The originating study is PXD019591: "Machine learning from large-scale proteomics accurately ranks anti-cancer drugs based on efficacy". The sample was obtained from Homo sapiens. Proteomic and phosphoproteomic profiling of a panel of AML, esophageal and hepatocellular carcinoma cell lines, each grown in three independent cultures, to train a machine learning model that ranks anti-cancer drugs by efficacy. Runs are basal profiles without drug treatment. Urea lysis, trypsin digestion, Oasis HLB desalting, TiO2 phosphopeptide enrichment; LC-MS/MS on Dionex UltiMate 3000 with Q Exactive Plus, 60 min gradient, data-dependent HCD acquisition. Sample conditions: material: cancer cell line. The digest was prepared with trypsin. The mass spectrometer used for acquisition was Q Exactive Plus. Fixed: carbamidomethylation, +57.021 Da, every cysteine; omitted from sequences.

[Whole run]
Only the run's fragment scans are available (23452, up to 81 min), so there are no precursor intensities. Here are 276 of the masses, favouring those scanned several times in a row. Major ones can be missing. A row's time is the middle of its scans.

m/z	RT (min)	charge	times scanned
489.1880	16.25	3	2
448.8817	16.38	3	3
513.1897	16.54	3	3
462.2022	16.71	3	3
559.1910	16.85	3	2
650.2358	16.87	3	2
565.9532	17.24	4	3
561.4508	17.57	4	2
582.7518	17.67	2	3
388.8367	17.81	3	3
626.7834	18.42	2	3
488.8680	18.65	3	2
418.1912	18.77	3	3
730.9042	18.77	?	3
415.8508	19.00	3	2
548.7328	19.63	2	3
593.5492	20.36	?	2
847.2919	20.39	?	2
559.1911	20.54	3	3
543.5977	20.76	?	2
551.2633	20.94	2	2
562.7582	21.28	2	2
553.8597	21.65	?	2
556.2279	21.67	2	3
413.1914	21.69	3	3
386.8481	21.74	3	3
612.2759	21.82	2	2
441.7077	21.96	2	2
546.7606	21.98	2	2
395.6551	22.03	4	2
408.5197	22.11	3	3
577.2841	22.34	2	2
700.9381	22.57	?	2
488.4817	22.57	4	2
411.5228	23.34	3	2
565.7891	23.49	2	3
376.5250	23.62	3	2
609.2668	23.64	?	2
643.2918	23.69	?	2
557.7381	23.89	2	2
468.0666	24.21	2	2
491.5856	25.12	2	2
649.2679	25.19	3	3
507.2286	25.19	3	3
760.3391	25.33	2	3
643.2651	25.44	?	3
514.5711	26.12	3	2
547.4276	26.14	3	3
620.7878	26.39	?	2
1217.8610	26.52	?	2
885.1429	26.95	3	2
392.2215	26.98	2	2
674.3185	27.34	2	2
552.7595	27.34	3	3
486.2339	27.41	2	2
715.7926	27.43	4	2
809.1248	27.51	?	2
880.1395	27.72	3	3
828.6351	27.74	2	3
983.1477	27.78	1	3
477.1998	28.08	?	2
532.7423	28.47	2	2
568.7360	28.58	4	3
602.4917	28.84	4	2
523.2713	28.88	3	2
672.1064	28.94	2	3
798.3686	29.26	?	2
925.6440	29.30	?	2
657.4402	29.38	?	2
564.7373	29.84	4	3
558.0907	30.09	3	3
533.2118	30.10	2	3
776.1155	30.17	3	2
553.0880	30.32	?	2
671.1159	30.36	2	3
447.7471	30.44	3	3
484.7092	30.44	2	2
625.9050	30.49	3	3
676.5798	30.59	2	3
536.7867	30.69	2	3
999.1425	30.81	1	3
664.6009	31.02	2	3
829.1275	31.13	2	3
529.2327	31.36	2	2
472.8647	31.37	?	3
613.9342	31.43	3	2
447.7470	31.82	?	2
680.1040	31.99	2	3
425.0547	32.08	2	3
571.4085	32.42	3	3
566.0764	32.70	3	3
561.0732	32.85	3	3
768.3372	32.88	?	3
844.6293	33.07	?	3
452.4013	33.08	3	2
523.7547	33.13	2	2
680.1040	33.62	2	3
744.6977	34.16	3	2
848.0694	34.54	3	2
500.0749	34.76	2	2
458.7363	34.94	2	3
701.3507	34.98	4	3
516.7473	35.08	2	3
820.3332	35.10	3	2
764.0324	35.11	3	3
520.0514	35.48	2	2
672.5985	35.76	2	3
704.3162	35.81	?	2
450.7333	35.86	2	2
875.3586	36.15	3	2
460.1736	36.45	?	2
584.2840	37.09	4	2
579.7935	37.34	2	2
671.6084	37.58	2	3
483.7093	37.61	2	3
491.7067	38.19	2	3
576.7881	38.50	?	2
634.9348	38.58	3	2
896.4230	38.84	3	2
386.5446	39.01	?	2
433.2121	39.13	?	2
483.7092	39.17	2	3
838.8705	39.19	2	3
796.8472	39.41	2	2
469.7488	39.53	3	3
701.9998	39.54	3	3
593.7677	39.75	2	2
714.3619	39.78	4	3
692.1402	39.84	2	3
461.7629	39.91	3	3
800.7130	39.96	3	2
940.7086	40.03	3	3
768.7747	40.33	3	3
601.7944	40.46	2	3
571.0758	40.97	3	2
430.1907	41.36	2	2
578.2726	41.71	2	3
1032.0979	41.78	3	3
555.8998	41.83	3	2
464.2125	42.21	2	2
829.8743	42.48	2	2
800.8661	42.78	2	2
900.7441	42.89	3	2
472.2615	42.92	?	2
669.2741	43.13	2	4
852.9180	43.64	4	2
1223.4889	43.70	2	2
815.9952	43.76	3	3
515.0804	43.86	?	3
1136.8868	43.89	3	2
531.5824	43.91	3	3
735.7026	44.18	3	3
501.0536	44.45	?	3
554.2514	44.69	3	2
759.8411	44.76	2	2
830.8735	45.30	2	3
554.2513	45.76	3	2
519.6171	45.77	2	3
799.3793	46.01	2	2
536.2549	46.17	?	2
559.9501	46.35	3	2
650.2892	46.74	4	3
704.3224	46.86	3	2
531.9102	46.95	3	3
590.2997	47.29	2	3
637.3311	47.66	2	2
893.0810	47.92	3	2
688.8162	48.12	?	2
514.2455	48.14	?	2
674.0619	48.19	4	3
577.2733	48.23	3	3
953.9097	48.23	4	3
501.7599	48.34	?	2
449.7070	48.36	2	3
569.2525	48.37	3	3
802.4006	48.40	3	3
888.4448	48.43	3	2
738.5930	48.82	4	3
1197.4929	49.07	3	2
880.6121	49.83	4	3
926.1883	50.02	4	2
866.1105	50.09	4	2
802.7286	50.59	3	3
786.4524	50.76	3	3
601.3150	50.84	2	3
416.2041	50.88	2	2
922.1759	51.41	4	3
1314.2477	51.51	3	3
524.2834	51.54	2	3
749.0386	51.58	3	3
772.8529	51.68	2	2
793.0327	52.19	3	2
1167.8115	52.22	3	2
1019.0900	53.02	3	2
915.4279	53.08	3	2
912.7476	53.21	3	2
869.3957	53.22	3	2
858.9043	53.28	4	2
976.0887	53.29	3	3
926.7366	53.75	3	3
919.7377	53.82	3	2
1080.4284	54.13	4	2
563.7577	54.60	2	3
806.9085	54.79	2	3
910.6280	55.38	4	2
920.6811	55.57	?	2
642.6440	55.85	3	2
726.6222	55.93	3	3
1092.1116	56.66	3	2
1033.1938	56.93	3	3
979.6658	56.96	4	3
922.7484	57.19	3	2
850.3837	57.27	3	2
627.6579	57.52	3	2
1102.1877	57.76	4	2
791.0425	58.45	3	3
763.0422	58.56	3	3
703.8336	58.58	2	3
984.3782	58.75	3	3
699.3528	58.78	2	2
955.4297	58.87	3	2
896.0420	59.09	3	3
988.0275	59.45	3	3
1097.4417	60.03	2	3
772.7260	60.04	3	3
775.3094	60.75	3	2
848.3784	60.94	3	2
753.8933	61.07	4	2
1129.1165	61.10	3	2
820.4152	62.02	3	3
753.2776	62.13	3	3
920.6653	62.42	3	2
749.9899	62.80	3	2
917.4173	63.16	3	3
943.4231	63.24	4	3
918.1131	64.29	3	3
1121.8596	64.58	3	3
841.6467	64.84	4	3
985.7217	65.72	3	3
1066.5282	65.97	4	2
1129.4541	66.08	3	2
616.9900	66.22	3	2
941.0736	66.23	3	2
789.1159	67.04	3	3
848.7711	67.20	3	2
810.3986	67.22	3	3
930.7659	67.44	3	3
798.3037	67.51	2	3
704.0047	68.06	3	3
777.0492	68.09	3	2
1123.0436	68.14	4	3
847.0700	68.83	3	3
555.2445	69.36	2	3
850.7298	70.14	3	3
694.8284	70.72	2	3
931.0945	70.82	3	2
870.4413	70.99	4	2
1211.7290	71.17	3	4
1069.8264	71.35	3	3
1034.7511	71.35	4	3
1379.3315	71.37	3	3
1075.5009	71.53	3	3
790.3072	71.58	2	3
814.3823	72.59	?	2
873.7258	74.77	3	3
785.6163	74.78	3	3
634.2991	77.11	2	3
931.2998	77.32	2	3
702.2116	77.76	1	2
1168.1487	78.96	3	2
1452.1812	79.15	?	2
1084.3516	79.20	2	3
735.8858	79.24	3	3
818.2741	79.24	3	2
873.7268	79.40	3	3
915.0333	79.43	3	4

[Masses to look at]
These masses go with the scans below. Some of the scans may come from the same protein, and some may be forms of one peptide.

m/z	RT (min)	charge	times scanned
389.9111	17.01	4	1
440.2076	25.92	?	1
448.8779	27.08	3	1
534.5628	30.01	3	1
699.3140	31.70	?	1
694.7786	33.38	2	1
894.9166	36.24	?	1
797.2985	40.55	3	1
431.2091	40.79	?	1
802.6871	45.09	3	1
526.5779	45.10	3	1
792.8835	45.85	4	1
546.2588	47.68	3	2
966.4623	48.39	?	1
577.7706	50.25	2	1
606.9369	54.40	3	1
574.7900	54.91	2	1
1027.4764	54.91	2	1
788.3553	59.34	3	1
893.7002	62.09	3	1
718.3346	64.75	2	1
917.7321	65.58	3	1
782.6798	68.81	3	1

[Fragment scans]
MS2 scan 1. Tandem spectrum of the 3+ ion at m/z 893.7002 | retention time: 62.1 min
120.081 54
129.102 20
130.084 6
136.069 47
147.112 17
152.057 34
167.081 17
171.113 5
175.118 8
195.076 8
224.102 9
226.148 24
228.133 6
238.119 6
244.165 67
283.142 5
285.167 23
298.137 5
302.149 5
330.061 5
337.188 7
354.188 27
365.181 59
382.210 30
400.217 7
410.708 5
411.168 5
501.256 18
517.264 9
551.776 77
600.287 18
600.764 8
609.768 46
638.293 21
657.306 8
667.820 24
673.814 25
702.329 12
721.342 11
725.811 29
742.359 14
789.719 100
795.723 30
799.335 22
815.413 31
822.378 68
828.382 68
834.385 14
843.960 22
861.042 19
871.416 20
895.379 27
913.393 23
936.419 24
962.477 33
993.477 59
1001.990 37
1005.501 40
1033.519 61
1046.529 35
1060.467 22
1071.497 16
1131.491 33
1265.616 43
Interpreted peaks:
- imm F, 120.08
- y1-H2O, 129.10
- y1-NH3, 130.08
- y1, 147.11
- y2, 244.17
- internal-PGGA, 283.14
- b2, 285.17
- b3-H3PO4, 354.19
- y4-H3PO4, 400.22
- y3, 411.17
- b4-H3PO4, 501.26
- b10-H3PO4 2+, 517.26
- y12-H2O 2+, 600.76
- y12 2+, 609.77
- b7-H3PO4, 702.33
- y14-H3PO4 2+, 725.81
- y7, 799.34
- b8-H3PO4, 815.41
- precursor-H3PO4 3+, 861.04
- b8-H2O, 895.38
- b8, 913.39
- y8, 936.42
- b9-H3PO4, 962.48
- b10-H3PO4, 1033.52
- b9, 1060.47
- b10, 1131.49
Interpretation: RQS(ph)FGGSLFAYS(ph)PGGAHGMLSS(ph)PK, 65% or RQS(ph)FGGSLFAYS(ph)PGGAHGMLS(ph)SPK, 15% or RQS(ph)FGGSLFAY(ph)SPGGAHGMLSS(ph)PK, 10%

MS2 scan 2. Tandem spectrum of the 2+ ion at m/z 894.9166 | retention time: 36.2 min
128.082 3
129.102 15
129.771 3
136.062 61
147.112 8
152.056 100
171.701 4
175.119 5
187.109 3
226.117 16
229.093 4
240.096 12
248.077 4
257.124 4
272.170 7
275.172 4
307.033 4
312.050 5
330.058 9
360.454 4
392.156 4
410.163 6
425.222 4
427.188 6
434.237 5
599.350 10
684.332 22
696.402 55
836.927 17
Interpreted peaks:
- y1-H2O, 129.10
- y1, 147.11
- b2-NH3, 240.10
- b2, 257.12
- y3, 275.17
- b4-H2O, 427.19
- y6, 599.35
- y7, 696.40
Interpretation: QQSTPQAANS(ph)PPNLGAK, 50% or QQST(ph)PQAANSPPNLGAK, 30% or QQS(ph)TPQAANSPPNLGAK, 10%

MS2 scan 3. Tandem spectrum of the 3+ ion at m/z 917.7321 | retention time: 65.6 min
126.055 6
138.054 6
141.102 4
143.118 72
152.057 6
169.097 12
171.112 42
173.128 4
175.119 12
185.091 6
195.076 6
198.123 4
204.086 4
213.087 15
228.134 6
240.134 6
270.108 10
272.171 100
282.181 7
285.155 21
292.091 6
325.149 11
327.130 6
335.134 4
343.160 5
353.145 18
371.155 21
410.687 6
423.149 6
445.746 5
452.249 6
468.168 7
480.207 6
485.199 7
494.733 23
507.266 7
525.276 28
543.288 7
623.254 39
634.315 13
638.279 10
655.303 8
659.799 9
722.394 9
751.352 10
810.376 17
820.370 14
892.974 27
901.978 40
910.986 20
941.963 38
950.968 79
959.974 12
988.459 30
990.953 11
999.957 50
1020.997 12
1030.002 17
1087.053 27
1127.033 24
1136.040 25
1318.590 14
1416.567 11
Interpreted peaks:
- internal-PA-CO, 141.10
- a2, 143.12
- internal-PA, 169.10
- b2, 171.11
- y1, 175.12
- internal-PS, 185.09
- internal-PD, 213.09
- internal-LN, 228.13
- internal-PDG, 270.11
- y2, 272.17
- internal-PAL, 282.18
- b3, 285.16
- internal-NPD, 327.13
- internal-PDGT, 371.16
- y7-H3PO4 2+, 410.69
- b5-NH3, 480.21
- y9-H3PO4 2+, 494.73
- y5-H3PO4, 525.28
- y5, 623.25
- b7-NH3, 638.28
- b7, 655.30
- y6, 751.35
- y7-H3PO4, 820.37
- y9-H3PO4, 988.46
- y19-H3PO4 2+, 999.96
- y13-H3PO4, 1416.57
Interpretation: GLNPDGTPALSTLGGFS(ph)PAS(ph)KPSS(ph)PR, 80% or GLNPDGTPALSTLGGFS(ph)PAS(ph)KPS(ph)SPR, 5%

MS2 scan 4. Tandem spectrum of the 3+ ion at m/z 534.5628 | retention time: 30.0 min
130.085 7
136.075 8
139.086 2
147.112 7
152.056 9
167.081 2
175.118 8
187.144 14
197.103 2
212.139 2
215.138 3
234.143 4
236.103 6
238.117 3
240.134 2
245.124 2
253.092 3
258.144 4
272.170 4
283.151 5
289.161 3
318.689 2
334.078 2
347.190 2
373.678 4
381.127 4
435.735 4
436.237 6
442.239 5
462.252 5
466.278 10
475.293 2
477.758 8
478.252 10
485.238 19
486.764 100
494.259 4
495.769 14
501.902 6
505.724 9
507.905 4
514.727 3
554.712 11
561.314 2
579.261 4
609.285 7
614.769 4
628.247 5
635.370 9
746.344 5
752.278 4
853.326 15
Interpreted peaks:
- y1-NH3, 130.09
- imm Y, 136.08
- y1, 147.11
- b2-NH3, 197.10
- y2-H2O, 258.14
- b3-H3PO4, 283.15
- y3, 347.19
- y6 2+, 373.68
- b3, 381.13
- y4, 494.26
- precursor-H3PO4 3+, 501.90
- b9-H3PO4 2+, 505.72
- b9 2+, 554.71
- b10-H3PO4 2+, 579.26
- y5, 609.29
- b10 2+, 628.25
- y6, 746.34
Interpretation: GRS(ph)PSQYHDFAEK, 98%

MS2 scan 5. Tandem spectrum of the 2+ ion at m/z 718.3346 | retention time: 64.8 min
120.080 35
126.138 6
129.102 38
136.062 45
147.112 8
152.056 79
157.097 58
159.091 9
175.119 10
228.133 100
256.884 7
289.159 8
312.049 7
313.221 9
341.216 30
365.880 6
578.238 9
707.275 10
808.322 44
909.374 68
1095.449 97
Interpreted peaks:
- a1, 129.10
- b1, 157.10
- imm W, 159.09
- y1, 175.12
- b2, 228.13
- y2, 289.16
- a3, 313.22
- b3, 341.22
- y4, 578.24
- y5, 707.28
- y6, 808.32
- y7, 909.37
- y8, 1095.45
Interpretation: (carb)-IAIWTTECENR, 90%

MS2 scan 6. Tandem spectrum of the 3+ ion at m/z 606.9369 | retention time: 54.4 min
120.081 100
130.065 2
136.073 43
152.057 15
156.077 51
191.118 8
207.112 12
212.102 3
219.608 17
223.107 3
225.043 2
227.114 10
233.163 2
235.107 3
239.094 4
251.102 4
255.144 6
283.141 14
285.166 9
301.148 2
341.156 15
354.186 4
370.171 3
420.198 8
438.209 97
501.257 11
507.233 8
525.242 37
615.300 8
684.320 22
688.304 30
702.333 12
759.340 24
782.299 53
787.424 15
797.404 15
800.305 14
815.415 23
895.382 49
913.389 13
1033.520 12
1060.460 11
Interpreted peaks:
- imm F, 120.08
- imm Y, 136.07
- y1, 156.08
- internal-AY-CO, 207.11
- internal-PGG, 212.10
- y5 2+, 219.61
- internal-YS-CO, 223.11
- y2, 227.11
- internal-AY, 235.11
- internal-YS, 251.10
- internal-PGGA, 283.14
- b2, 285.17
- y4, 341.16
- b3-H3PO4, 354.19
- y5, 438.21
- b4-H3PO4, 501.26
- y6-H2O, 507.23
- y6, 525.24
- b6-H3PO4, 615.30
- y14 2+, 684.32
- y7, 688.30
- b7-H3PO4, 702.33
- y8, 759.34
- b7-H2O, 782.30
- b7, 800.31
- b8-H3PO4, 815.42
- b8-H2O, 895.38
- b8, 913.39
- b10-H3PO4, 1033.52
- b9, 1060.46
Interpretation: RQS(ph)FGGSLFAYSPGGAH, 99%

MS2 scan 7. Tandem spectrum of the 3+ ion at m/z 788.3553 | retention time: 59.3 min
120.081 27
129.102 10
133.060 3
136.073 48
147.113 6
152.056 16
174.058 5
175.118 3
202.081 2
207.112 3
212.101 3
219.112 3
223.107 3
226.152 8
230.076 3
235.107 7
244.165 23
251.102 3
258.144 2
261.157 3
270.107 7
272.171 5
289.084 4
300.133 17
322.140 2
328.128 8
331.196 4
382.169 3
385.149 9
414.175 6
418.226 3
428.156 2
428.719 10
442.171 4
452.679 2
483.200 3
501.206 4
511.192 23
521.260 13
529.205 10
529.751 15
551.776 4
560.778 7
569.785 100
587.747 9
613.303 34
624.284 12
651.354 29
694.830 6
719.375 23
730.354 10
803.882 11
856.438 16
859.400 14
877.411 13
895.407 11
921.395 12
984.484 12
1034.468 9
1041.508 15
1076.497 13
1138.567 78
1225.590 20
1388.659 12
Interpreted peaks:
- imm F, 120.08
- y1-H2O, 129.10
- y1, 147.11
- internal-GGS, 202.08
- internal-AY-CO, 207.11
- internal-PGG, 212.10
- internal-FA, 219.11
- internal-YS-CO, 223.11
- y2-H2O, 226.15
- internal-AY, 235.11
- y2, 244.17
- internal-YS, 251.10
- internal-GSL, 258.14
- internal-LF, 261.16
- internal-AYS, 322.14
- y3, 331.20
- y4, 418.23
- y8 2+, 428.72
- y11 2+, 521.26
- y12-H2O 2+, 560.78
- y12 2+, 569.79
- y13 2+, 613.30
- y14 2+, 694.83
- y7, 719.38
- y15 2+, 730.35
- y16 2+, 803.88
- y8, 856.44
- b9-H3PO4, 877.41
- y10, 984.48
- y11, 1041.51
- y12, 1138.57
- y13, 1225.59
- y14, 1388.66
Interpretation: QS(ph)FGGSLFAYSPGGAHGMLSSPK, 55% or QSFGGS(ph)LFAYSPGGAHGMLSSPK, 45%

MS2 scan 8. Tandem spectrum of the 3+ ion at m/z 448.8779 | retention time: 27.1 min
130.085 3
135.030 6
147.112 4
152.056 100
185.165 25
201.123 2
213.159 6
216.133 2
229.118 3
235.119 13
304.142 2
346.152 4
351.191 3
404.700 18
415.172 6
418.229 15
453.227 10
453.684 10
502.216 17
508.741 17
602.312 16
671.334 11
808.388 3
Interpreted peaks:
- y1-NH3, 130.09
- y1, 147.11
- a2, 185.17
- internal-VE-CO, 201.12
- b2, 213.16
- y2-H2O, 216.13
- internal-VE, 229.12
- internal-PH, 235.12
- y8-H3PO4 2+, 404.70
- y4, 418.23
- y9-H3PO4 2+, 453.23
- y8 2+, 453.68
- y9 2+, 502.22
- y6, 602.31
- y7-H3PO4, 671.33
- y8-H3PO4, 808.39
Interpretation: LVEPHS(ph)PSPSSK, 98%

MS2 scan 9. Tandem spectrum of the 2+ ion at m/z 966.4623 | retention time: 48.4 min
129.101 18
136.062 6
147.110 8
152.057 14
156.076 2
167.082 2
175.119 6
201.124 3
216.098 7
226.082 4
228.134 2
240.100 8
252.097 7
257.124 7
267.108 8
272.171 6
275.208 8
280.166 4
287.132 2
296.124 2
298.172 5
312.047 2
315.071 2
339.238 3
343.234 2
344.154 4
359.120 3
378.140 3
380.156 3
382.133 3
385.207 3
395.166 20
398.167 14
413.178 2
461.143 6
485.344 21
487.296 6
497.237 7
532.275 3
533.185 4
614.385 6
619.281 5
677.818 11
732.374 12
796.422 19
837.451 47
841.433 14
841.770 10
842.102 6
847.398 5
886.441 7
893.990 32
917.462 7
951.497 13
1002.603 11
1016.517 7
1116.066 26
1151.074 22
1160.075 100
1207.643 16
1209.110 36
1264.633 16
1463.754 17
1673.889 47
Interpreted peaks: no ion series assigned
Interpretation: unassigned

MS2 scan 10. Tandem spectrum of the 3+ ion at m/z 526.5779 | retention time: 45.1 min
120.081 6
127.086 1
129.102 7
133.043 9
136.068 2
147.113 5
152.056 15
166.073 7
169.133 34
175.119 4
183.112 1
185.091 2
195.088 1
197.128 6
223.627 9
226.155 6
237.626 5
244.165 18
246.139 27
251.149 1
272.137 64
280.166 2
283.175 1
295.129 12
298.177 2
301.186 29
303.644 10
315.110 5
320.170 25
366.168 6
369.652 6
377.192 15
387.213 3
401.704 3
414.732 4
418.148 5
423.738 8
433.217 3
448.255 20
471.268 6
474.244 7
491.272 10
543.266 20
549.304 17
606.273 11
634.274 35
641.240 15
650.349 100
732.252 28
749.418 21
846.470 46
Interpreted peaks:
- imm F, 120.08
- y1-H2O, 129.10
- imm C(cam), 133.04
- y1, 147.11
- internal-PV-CO, 169.13
- b2-H3PO4, 183.11
- internal-HG, 195.09
- internal-PV, 197.13
- y2-H2O, 226.16
- b5-H3PO4 2+, 237.63
- y2, 244.17
- internal-LH, 251.15
- internal-PVT-H2O, 280.17
- y3-H2O, 283.18
- internal-PVT, 298.18
- y3, 301.19
- internal-GPC, 315.11
- b3-H3PO4, 320.17
- b7-H3PO4 2+, 366.17
- b4-H3PO4, 377.19
- y8-H2O 2+, 414.73
- b3, 418.15
- y8 2+, 423.74
- y12 3+, 433.22
- y4, 448.26
- b5-H3PO4, 474.24
- y5, 549.30
- b6-H3PO4, 634.27
- y6, 650.35
- b6, 732.25
- y7, 749.42
- y8, 846.47
Interpretation: S(ph)LHGPCPVTTFGPK, 99%

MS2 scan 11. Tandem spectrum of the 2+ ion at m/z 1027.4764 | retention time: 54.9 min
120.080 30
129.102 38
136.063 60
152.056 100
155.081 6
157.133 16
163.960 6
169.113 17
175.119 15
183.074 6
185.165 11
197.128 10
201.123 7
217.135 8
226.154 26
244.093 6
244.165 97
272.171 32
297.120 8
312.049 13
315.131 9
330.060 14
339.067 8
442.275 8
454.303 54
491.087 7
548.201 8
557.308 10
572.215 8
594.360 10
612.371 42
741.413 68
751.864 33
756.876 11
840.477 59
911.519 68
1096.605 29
Interpreted peaks:
- imm F, 120.08
- y1-H2O, 129.10
- a2, 157.13
- y2-H2O, 226.15
- internal-GGE, 244.09
- y2, 244.17
- y4, 454.30
- y6-H2O, 594.36
- y6, 612.37
- y7, 741.41
- y8, 840.48
- y9, 911.52
- y11, 1096.61
Interpretation: AIGGEFS(ph)DTNAAVEGTPLPK, 75% or AIGGEFSDT(ph)NAAVEGTPLPK, 15%

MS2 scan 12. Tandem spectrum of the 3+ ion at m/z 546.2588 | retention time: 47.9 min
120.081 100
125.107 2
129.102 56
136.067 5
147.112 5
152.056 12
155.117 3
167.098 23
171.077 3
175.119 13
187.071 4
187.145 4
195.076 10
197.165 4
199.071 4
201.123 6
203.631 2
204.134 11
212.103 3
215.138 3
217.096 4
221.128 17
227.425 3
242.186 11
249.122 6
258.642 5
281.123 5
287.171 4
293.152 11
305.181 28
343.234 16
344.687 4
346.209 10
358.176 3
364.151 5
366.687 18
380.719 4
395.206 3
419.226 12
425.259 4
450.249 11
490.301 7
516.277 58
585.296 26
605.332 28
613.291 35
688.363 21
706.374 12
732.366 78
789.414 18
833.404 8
Interpreted peaks:
- imm F, 120.08
- y1-H2O, 129.10
- y1, 147.11
- internal-LT-CO, 187.15
- y2, 204.13
- internal-PN, 212.10
- internal-LT, 215.14
- internal-TF-CO, 221.13
- b2, 242.19
- internal-TF, 249.12
- y5 2+, 258.64
- y3-H2O, 287.17
- y6-H3PO4 2+, 293.15
- y3, 305.18
- b3, 343.23
- b6-H2O 2+, 344.69
- internal-TFD, 364.15
- y7-H3PO4 2+, 366.69
- b7-H2O 2+, 395.21
- y4, 419.23
- b4, 490.30
- y5, 516.28
- y6-H3PO4, 585.30
- b5, 605.33
- b6-H2O, 688.36
- b6, 706.37
- y7-H3PO4, 732.37
- b7-H2O, 789.41
- y8-H3PO4, 833.40
Interpretation: KLTFDTTFS(ph)PNTGK, 99%

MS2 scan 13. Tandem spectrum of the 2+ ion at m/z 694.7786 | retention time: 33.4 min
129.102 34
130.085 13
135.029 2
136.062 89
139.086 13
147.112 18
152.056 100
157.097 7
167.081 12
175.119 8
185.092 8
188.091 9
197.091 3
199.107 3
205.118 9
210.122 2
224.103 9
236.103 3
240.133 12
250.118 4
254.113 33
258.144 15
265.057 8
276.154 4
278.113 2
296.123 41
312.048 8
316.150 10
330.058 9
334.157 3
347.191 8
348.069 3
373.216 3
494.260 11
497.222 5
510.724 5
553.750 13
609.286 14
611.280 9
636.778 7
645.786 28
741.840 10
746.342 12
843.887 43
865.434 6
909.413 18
Against scan 4, the neutral mass is about 213.12 Da lighter. The peaks in common include that scan's y1, y3, y4, y5 and y6.
Interpreted peaks:
- y1-H2O, 129.10
- y1-NH3, 130.09
- y1, 147.11
- b2-H3PO4, 167.08
- b3-H3PO4, 254.11
- y2-H2O, 258.14
- b2, 265.06
- y2, 276.15
- y3, 347.19
- y4, 494.26
- y8-NH3 2+, 510.72
- y9-H2O 2+, 553.75
- y5, 609.29
- y10 2+, 611.28
- precursor-H3PO4 2+, 645.79
- y6, 746.34
- y7, 909.41
Interpretation: S(ph)PSQYHDFAEK, 85% or SPS(ph)QYHDFAEK, 15%

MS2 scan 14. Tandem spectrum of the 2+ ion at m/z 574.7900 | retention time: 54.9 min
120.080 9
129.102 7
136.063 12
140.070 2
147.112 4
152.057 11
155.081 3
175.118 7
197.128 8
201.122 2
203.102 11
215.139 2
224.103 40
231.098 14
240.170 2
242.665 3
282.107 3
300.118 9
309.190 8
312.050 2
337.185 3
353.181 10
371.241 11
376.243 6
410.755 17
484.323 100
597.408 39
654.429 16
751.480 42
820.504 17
Interpreted peaks:
- internal-PG, 155.08
- internal-PV, 197.13
- a2, 203.10
- b2, 231.10
- b3-H3PO4, 300.12
- y7 2+, 376.24
- y8-H3PO4 2+, 410.76
- y4, 484.32
- y5, 597.41
- y6, 654.43
- y7, 751.48
- y8-H3PO4, 820.50
Interpretation: TES(ph)PGIPVRI, 99%

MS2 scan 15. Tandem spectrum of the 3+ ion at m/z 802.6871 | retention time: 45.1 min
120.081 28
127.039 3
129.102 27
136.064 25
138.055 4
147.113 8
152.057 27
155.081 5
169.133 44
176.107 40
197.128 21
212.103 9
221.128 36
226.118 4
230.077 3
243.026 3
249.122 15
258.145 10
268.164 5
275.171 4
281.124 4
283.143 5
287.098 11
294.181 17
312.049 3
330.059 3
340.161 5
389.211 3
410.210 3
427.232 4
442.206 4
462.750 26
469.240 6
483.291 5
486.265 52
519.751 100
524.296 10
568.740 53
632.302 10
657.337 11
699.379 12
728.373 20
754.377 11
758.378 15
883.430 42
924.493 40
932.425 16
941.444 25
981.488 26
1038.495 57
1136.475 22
Interpreted peaks:
- imm F, 120.08
- y1-H2O, 129.10
- y1, 147.11
- internal-PG, 155.08
- internal-PV-CO, 169.13
- internal-PV, 197.13
- internal-PN, 212.10
- a2, 221.13
- internal-QP, 226.12
- b2, 249.12
- y2-NH3, 258.15
- internal-PVA, 268.16
- y2, 275.17
- internal-QPN, 340.16
- y3, 389.21
- b4-H2O, 427.23
- y4-NH3, 469.24
- internal-PVASK, 483.29
- y4, 486.27
- y11-H3PO4 2+, 519.75
- y11 2+, 568.74
- y14-H3PO4 2+, 632.30
- y7, 758.38
- y19-H3PO4 2+, 932.43
- y10-H3PO4, 941.44
- y11-H3PO4, 1038.50
- y11, 1136.48
Interpretation: FTPVASKFS(ph)PGAPGGS(ph)GSQPNQK, 75% or FTPVAS(ph)KFSPGAPGGS(ph)GSQPNQK, 10%

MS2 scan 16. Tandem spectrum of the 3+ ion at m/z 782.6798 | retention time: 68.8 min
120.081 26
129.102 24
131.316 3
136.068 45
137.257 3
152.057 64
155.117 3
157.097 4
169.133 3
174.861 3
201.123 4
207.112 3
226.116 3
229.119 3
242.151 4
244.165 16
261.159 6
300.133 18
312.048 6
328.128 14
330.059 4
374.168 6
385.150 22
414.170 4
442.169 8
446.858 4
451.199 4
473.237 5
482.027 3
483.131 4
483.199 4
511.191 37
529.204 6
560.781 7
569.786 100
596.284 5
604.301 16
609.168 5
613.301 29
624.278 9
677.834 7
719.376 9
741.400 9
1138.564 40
Interpreted peaks:
- imm F, 120.08
- y1-H2O, 129.10
- y3-H2O 2+, 157.10
- internal-SL, 201.12
- y2, 244.17
- internal-LF, 261.16
- b3-H3PO4, 328.13
- b4-H3PO4, 385.15
- b5-H3PO4, 442.17
- b4, 483.13
- b6-H3PO4, 529.20
- y12-H2O 2+, 560.78
- y12 2+, 569.79
- y13-H2O 2+, 604.30
- b6-H2O, 609.17
- y13 2+, 613.30
- y7, 719.38
- y12, 1138.56
Interpretation: (pyro)-QS(ph)FGGSLFAYSPGGAHGMLSSPK, 90%

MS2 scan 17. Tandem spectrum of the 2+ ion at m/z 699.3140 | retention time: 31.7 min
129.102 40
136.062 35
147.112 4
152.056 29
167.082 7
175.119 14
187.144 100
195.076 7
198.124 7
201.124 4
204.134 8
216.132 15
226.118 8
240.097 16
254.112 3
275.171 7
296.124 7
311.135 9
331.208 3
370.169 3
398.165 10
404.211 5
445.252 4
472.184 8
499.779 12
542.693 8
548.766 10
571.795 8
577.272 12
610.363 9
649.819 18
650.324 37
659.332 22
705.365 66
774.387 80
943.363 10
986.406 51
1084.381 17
Interpreted peaks:
- y1, 175.12
- b2, 240.10
- b3, 311.14
- y3, 331.21
- a4, 370.17
- b4, 398.17
- y4, 445.25
- precursor-H3PO4 2+, 650.32
- y6, 705.37
- y7-H3PO4, 774.39
Interpretation: (pyro)-QQASKS(ph)PYNGVR, 99%

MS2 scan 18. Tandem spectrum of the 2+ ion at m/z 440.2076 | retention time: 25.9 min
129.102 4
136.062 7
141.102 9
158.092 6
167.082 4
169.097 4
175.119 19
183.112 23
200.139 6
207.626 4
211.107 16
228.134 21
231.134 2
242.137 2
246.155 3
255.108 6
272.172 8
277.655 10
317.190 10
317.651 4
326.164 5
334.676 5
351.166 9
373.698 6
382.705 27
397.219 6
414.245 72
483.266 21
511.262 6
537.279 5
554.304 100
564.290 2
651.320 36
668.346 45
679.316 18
Interpreted peaks:
- internal-PA-CO, 141.10
- y1-NH3, 158.09
- internal-PA, 169.10
- y1, 175.12
- a2, 200.14
- y4 2+, 207.63
- b2-NH3, 211.11
- b2, 228.13
- y5-H3PO4 2+, 242.14
- y2, 246.16
- y6-H3PO4 2+, 277.66
- y3, 317.19
- y7-H3PO4 2+, 334.68
- y4-NH3, 397.22
- y4, 414.25
- y5-H3PO4, 483.27
- y6-H3PO4, 554.30
- y7-H3PO4, 668.35
Interpretation: LNAS(ph)PAAR, 99%

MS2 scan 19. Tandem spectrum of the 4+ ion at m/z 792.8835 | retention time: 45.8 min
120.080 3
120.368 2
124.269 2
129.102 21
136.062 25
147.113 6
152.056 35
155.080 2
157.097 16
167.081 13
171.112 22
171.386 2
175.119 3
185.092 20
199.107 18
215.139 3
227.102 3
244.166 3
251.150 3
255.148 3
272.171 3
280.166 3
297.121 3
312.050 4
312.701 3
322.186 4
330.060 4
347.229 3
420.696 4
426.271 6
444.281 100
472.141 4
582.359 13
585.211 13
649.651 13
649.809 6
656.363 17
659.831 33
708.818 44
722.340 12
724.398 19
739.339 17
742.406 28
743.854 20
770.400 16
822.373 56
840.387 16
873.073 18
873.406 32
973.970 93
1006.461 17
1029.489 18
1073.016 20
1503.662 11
Interpreted peaks:
- y1-H2O, 129.10
- y1, 147.11
- internal-PS-CO, 157.10
- internal-PS-H2O, 167.08
- internal-TP-CO, 171.11
- internal-PS, 185.09
- internal-TP, 199.11
- internal-PE, 227.10
- internal-LH, 251.15
- b3-H3PO4, 255.15
- internal-LHA, 322.19
- y3, 347.23
- b8 2+, 420.70
- y4-H2O, 426.27
- y4, 444.28
- internal-PENED, 585.21
- y18 3+, 649.65
- y6, 656.36
- b7, 739.34
- b8-H3PO4, 742.41
- y7, 770.40
- b8-H2O, 822.37
- b8, 840.39
- y18 2+, 973.97
- b10-H2O, 1006.46
- y20 2+, 1073.02
Interpretation: KGS(ph)LSSVTPSPTPENEDLHAATVNPDPSLK, 40% or KGSLS(ph)SVTPSPTPENEDLHAATVNPDPSLK, 30% or KGSLSS(ph)VTPSPTPENEDLHAATVNPDPSLK, 20%

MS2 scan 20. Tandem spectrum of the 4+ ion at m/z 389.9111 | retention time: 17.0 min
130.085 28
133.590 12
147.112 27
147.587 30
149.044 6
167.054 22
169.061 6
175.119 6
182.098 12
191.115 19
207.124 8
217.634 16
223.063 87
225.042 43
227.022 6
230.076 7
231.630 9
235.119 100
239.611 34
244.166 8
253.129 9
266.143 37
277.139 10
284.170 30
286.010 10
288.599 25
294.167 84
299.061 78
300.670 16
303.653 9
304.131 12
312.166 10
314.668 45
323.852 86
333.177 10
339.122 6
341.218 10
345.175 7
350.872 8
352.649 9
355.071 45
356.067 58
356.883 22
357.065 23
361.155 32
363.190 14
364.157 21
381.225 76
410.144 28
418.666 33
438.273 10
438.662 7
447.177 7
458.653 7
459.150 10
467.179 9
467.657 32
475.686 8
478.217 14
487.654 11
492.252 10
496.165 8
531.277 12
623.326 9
Interpreted peaks:
- y1-NH3, 130.09
- y1, 147.11
- b2 2+, 147.59
- b3-H3PO4 2+, 182.10
- y3 2+, 191.12
- internal-PH-CO, 207.12
- internal-ND, 230.08
- internal-PH, 235.12
- b4-H3PO4 2+, 239.61
- b2-NH3, 277.14
- y2, 284.17
- b4 2+, 288.60
- b2, 294.17
- y6-NH3 2+, 303.65
- b5-H3PO4 2+, 304.13
- y6 2+, 312.17
- b6-H3PO4 2+, 361.16
- b3-H3PO4, 363.19
- y3, 381.23
- b6 2+, 410.14
- b7-H3PO4 2+, 418.67
- b8-H3PO4 2+, 447.18
- b7-H2O 2+, 458.65
- b7 2+, 467.66
- b9-H3PO4 2+, 475.69
- b4-H3PO4, 478.22
- b8-NH3 2+, 487.65
- y4-NH3, 492.25
- b8 2+, 496.17
- y6, 623.33
Interpretation: RHS(ph)DENDGGQPHK, 99%

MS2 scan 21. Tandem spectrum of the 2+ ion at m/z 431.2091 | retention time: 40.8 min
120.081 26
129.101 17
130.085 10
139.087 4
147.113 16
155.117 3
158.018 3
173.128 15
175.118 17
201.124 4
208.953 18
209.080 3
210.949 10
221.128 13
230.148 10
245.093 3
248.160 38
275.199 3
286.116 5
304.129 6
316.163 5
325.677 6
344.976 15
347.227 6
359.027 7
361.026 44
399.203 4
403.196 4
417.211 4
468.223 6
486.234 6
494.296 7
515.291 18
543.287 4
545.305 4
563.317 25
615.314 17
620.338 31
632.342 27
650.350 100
Interpreted peaks:
- imm F, 120.08
- y1-H2O, 129.10
- y1-NH3, 130.09
- y1, 147.11
- a2, 173.13
- b2, 201.12
- y2-H2O, 230.15
- y2, 248.16
- y6-H3PO4 2+, 325.68
- y3, 347.23
- b4-H3PO4, 417.21
- y4, 494.30
- y5-H3PO4, 563.32
- y6-H3PO4, 650.35
Interpretation: LSS(ph)FVTK, 95% or LS(ph)SFVTK, 5%

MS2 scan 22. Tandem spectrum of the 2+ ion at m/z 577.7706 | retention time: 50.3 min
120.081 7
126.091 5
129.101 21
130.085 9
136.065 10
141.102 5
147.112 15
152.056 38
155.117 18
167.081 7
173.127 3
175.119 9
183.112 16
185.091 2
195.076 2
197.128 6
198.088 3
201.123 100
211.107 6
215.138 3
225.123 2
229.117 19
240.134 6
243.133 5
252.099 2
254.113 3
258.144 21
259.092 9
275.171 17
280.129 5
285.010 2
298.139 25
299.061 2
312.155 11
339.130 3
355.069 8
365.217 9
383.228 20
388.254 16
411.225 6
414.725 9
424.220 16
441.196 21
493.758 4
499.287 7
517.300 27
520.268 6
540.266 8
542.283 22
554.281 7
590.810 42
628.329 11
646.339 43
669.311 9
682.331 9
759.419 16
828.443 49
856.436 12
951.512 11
Interpreted peaks:
- y1-H2O, 129.10
- y1-NH3, 130.09
- y1, 147.11
- a2, 201.12
- b2-H2O, 211.11
- internal-LE-CO, 215.14
- internal-LE-H2O, 225.12
- b2, 229.12
- internal-LE, 243.13
- y2-NH3, 258.14
- internal-EE, 259.09
- y2, 275.17
- b3-H3PO4, 298.14
- y3, 388.25
- b4-H3PO4, 411.23
- y7-H3PO4 2+, 414.73
- y4-H2O, 499.29
- y4, 517.30
- b5-H3PO4, 540.27
- y5-H2O, 628.33
- y5, 646.34
- b6-H3PO4, 669.31
- y6, 759.42
- y7-H3PO4, 828.44
Interpretation: DLS(ph)LEEIQK, 99%

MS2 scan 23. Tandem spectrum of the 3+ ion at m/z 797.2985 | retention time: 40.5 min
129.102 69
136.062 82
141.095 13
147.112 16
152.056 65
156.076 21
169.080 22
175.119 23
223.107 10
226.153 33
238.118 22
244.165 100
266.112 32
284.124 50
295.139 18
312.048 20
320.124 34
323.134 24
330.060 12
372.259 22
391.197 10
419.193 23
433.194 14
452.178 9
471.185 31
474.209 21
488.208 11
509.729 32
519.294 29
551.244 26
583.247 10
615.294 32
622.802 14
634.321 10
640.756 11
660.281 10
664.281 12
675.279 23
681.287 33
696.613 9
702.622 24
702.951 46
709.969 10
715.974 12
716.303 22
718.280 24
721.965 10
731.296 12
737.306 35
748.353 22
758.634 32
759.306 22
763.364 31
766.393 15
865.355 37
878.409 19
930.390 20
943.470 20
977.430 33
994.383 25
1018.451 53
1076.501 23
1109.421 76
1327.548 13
Interpreted peaks:
- y1-H2O, 129.10
- y1, 147.11
- y2-H2O, 226.15
- y2, 244.17
- b3-H2O, 266.11
- b3, 284.12
- b4-H2O, 323.13
- y3, 372.26
- b5-H2O, 452.18
- y8-H3PO4 2+, 474.21
- y9-H3PO4 2+, 509.73
- y4, 519.29
- y10-H3PO4 2+, 583.25
- y5, 634.32
- y11-H3PO4 2+, 640.76
- b7-H2O, 718.28
- y6, 763.36
- b9-H2O, 994.38
- y9-H3PO4, 1018.45
- b10-H2O, 1109.42
Interpretation: EGPGEEHFEDM(ox)AS(ph)DEDM(ox)KPK, 99%

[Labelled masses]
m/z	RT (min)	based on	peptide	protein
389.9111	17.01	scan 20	RHS(ph)DENDGGQPHK	NCBP1
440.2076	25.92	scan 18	LNAS(ph)PAAR	TCF20
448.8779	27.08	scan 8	LVEPHS(ph)PSPSSK	ZNF609
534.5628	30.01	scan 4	GRS(ph)PSQYHDFAEK	TCF20
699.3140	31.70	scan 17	(pyro)-QQASKS(ph)PYNGVR	CCNL1
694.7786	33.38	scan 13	S(ph)PSQYHDFAEK (site uncertain)	TCF20
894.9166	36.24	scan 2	QQSTPQAANS(ph)PPNLGAK (site uncertain)	KDM3A
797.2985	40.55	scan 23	EGPGEEHFEDM(ox)AS(ph)DEDM(ox)KPK	ARID3A
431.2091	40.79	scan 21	LSS(ph)FVTK (site uncertain)	CAD (or a close relative)
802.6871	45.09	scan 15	FTPVASKFS(ph)PGAPGGS(ph)GSQPNQK (site uncertain)	ZYX
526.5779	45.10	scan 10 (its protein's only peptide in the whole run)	S(ph)LHGPCPVTTFGPK	NADK (rests on one peptide)
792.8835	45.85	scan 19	KGS(ph)LSSVTPSPTPENEDLHAATVNPDPSLK (site uncertain)	APBB2
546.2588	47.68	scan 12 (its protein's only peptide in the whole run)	KLTFDTTFS(ph)PNTGK	VDAC2 (rests on one peptide)
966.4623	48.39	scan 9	unknown	-
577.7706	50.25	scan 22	DLS(ph)LEEIQK	STMN1 (or a close relative)
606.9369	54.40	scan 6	RQS(ph)FGGSLFAYSPGGAH	ARID3A
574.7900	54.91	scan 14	TES(ph)PGIPVRI	ZNF362
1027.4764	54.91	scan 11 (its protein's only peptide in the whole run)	AIGGEFS(ph)DTNAAVEGTPLPK (site uncertain)	TACC1 (rests on one peptide)
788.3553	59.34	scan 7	QS(ph)FGGSLFAYSPGGAHGMLSSPK (site uncertain)	ARID3A
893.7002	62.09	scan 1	RQS(ph)FGGSLFAYS(ph)PGGAHGMLSS(ph)PK (site uncertain)	ARID3A
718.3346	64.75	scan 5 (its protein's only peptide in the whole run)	(carb)-IAIWTTECENR	EIF4E (rests on one peptide)
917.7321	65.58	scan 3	GLNPDGTPALSTLGGFS(ph)PAS(ph)KPSS(ph)PR (site uncertain)	CCNL1
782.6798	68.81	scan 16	(pyro)-QS(ph)FGGSLFAYSPGGAHGMLSSPK	ARID3A

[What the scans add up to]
- Scans 1, 6, 7, 16 and 23: 4 peptides of AT-rich interactive domain-containing protein 3A (ARID3A, Q99856). These scans cover residues 107-126 and 351-374 of its 593 residues.
- Scans 3 and 17: 2 peptides of Cyclin-L1 (CCNL1, Q9UK58). These scans cover residues 319-344 and 369-380 of its 526 residues.
- Scans 4, 13 and 18: 3 peptides of Transcription factor 20 (TCF20, Q9UGU0). These scans cover residues 571-578 and 1003-1015 of its 1960 residues.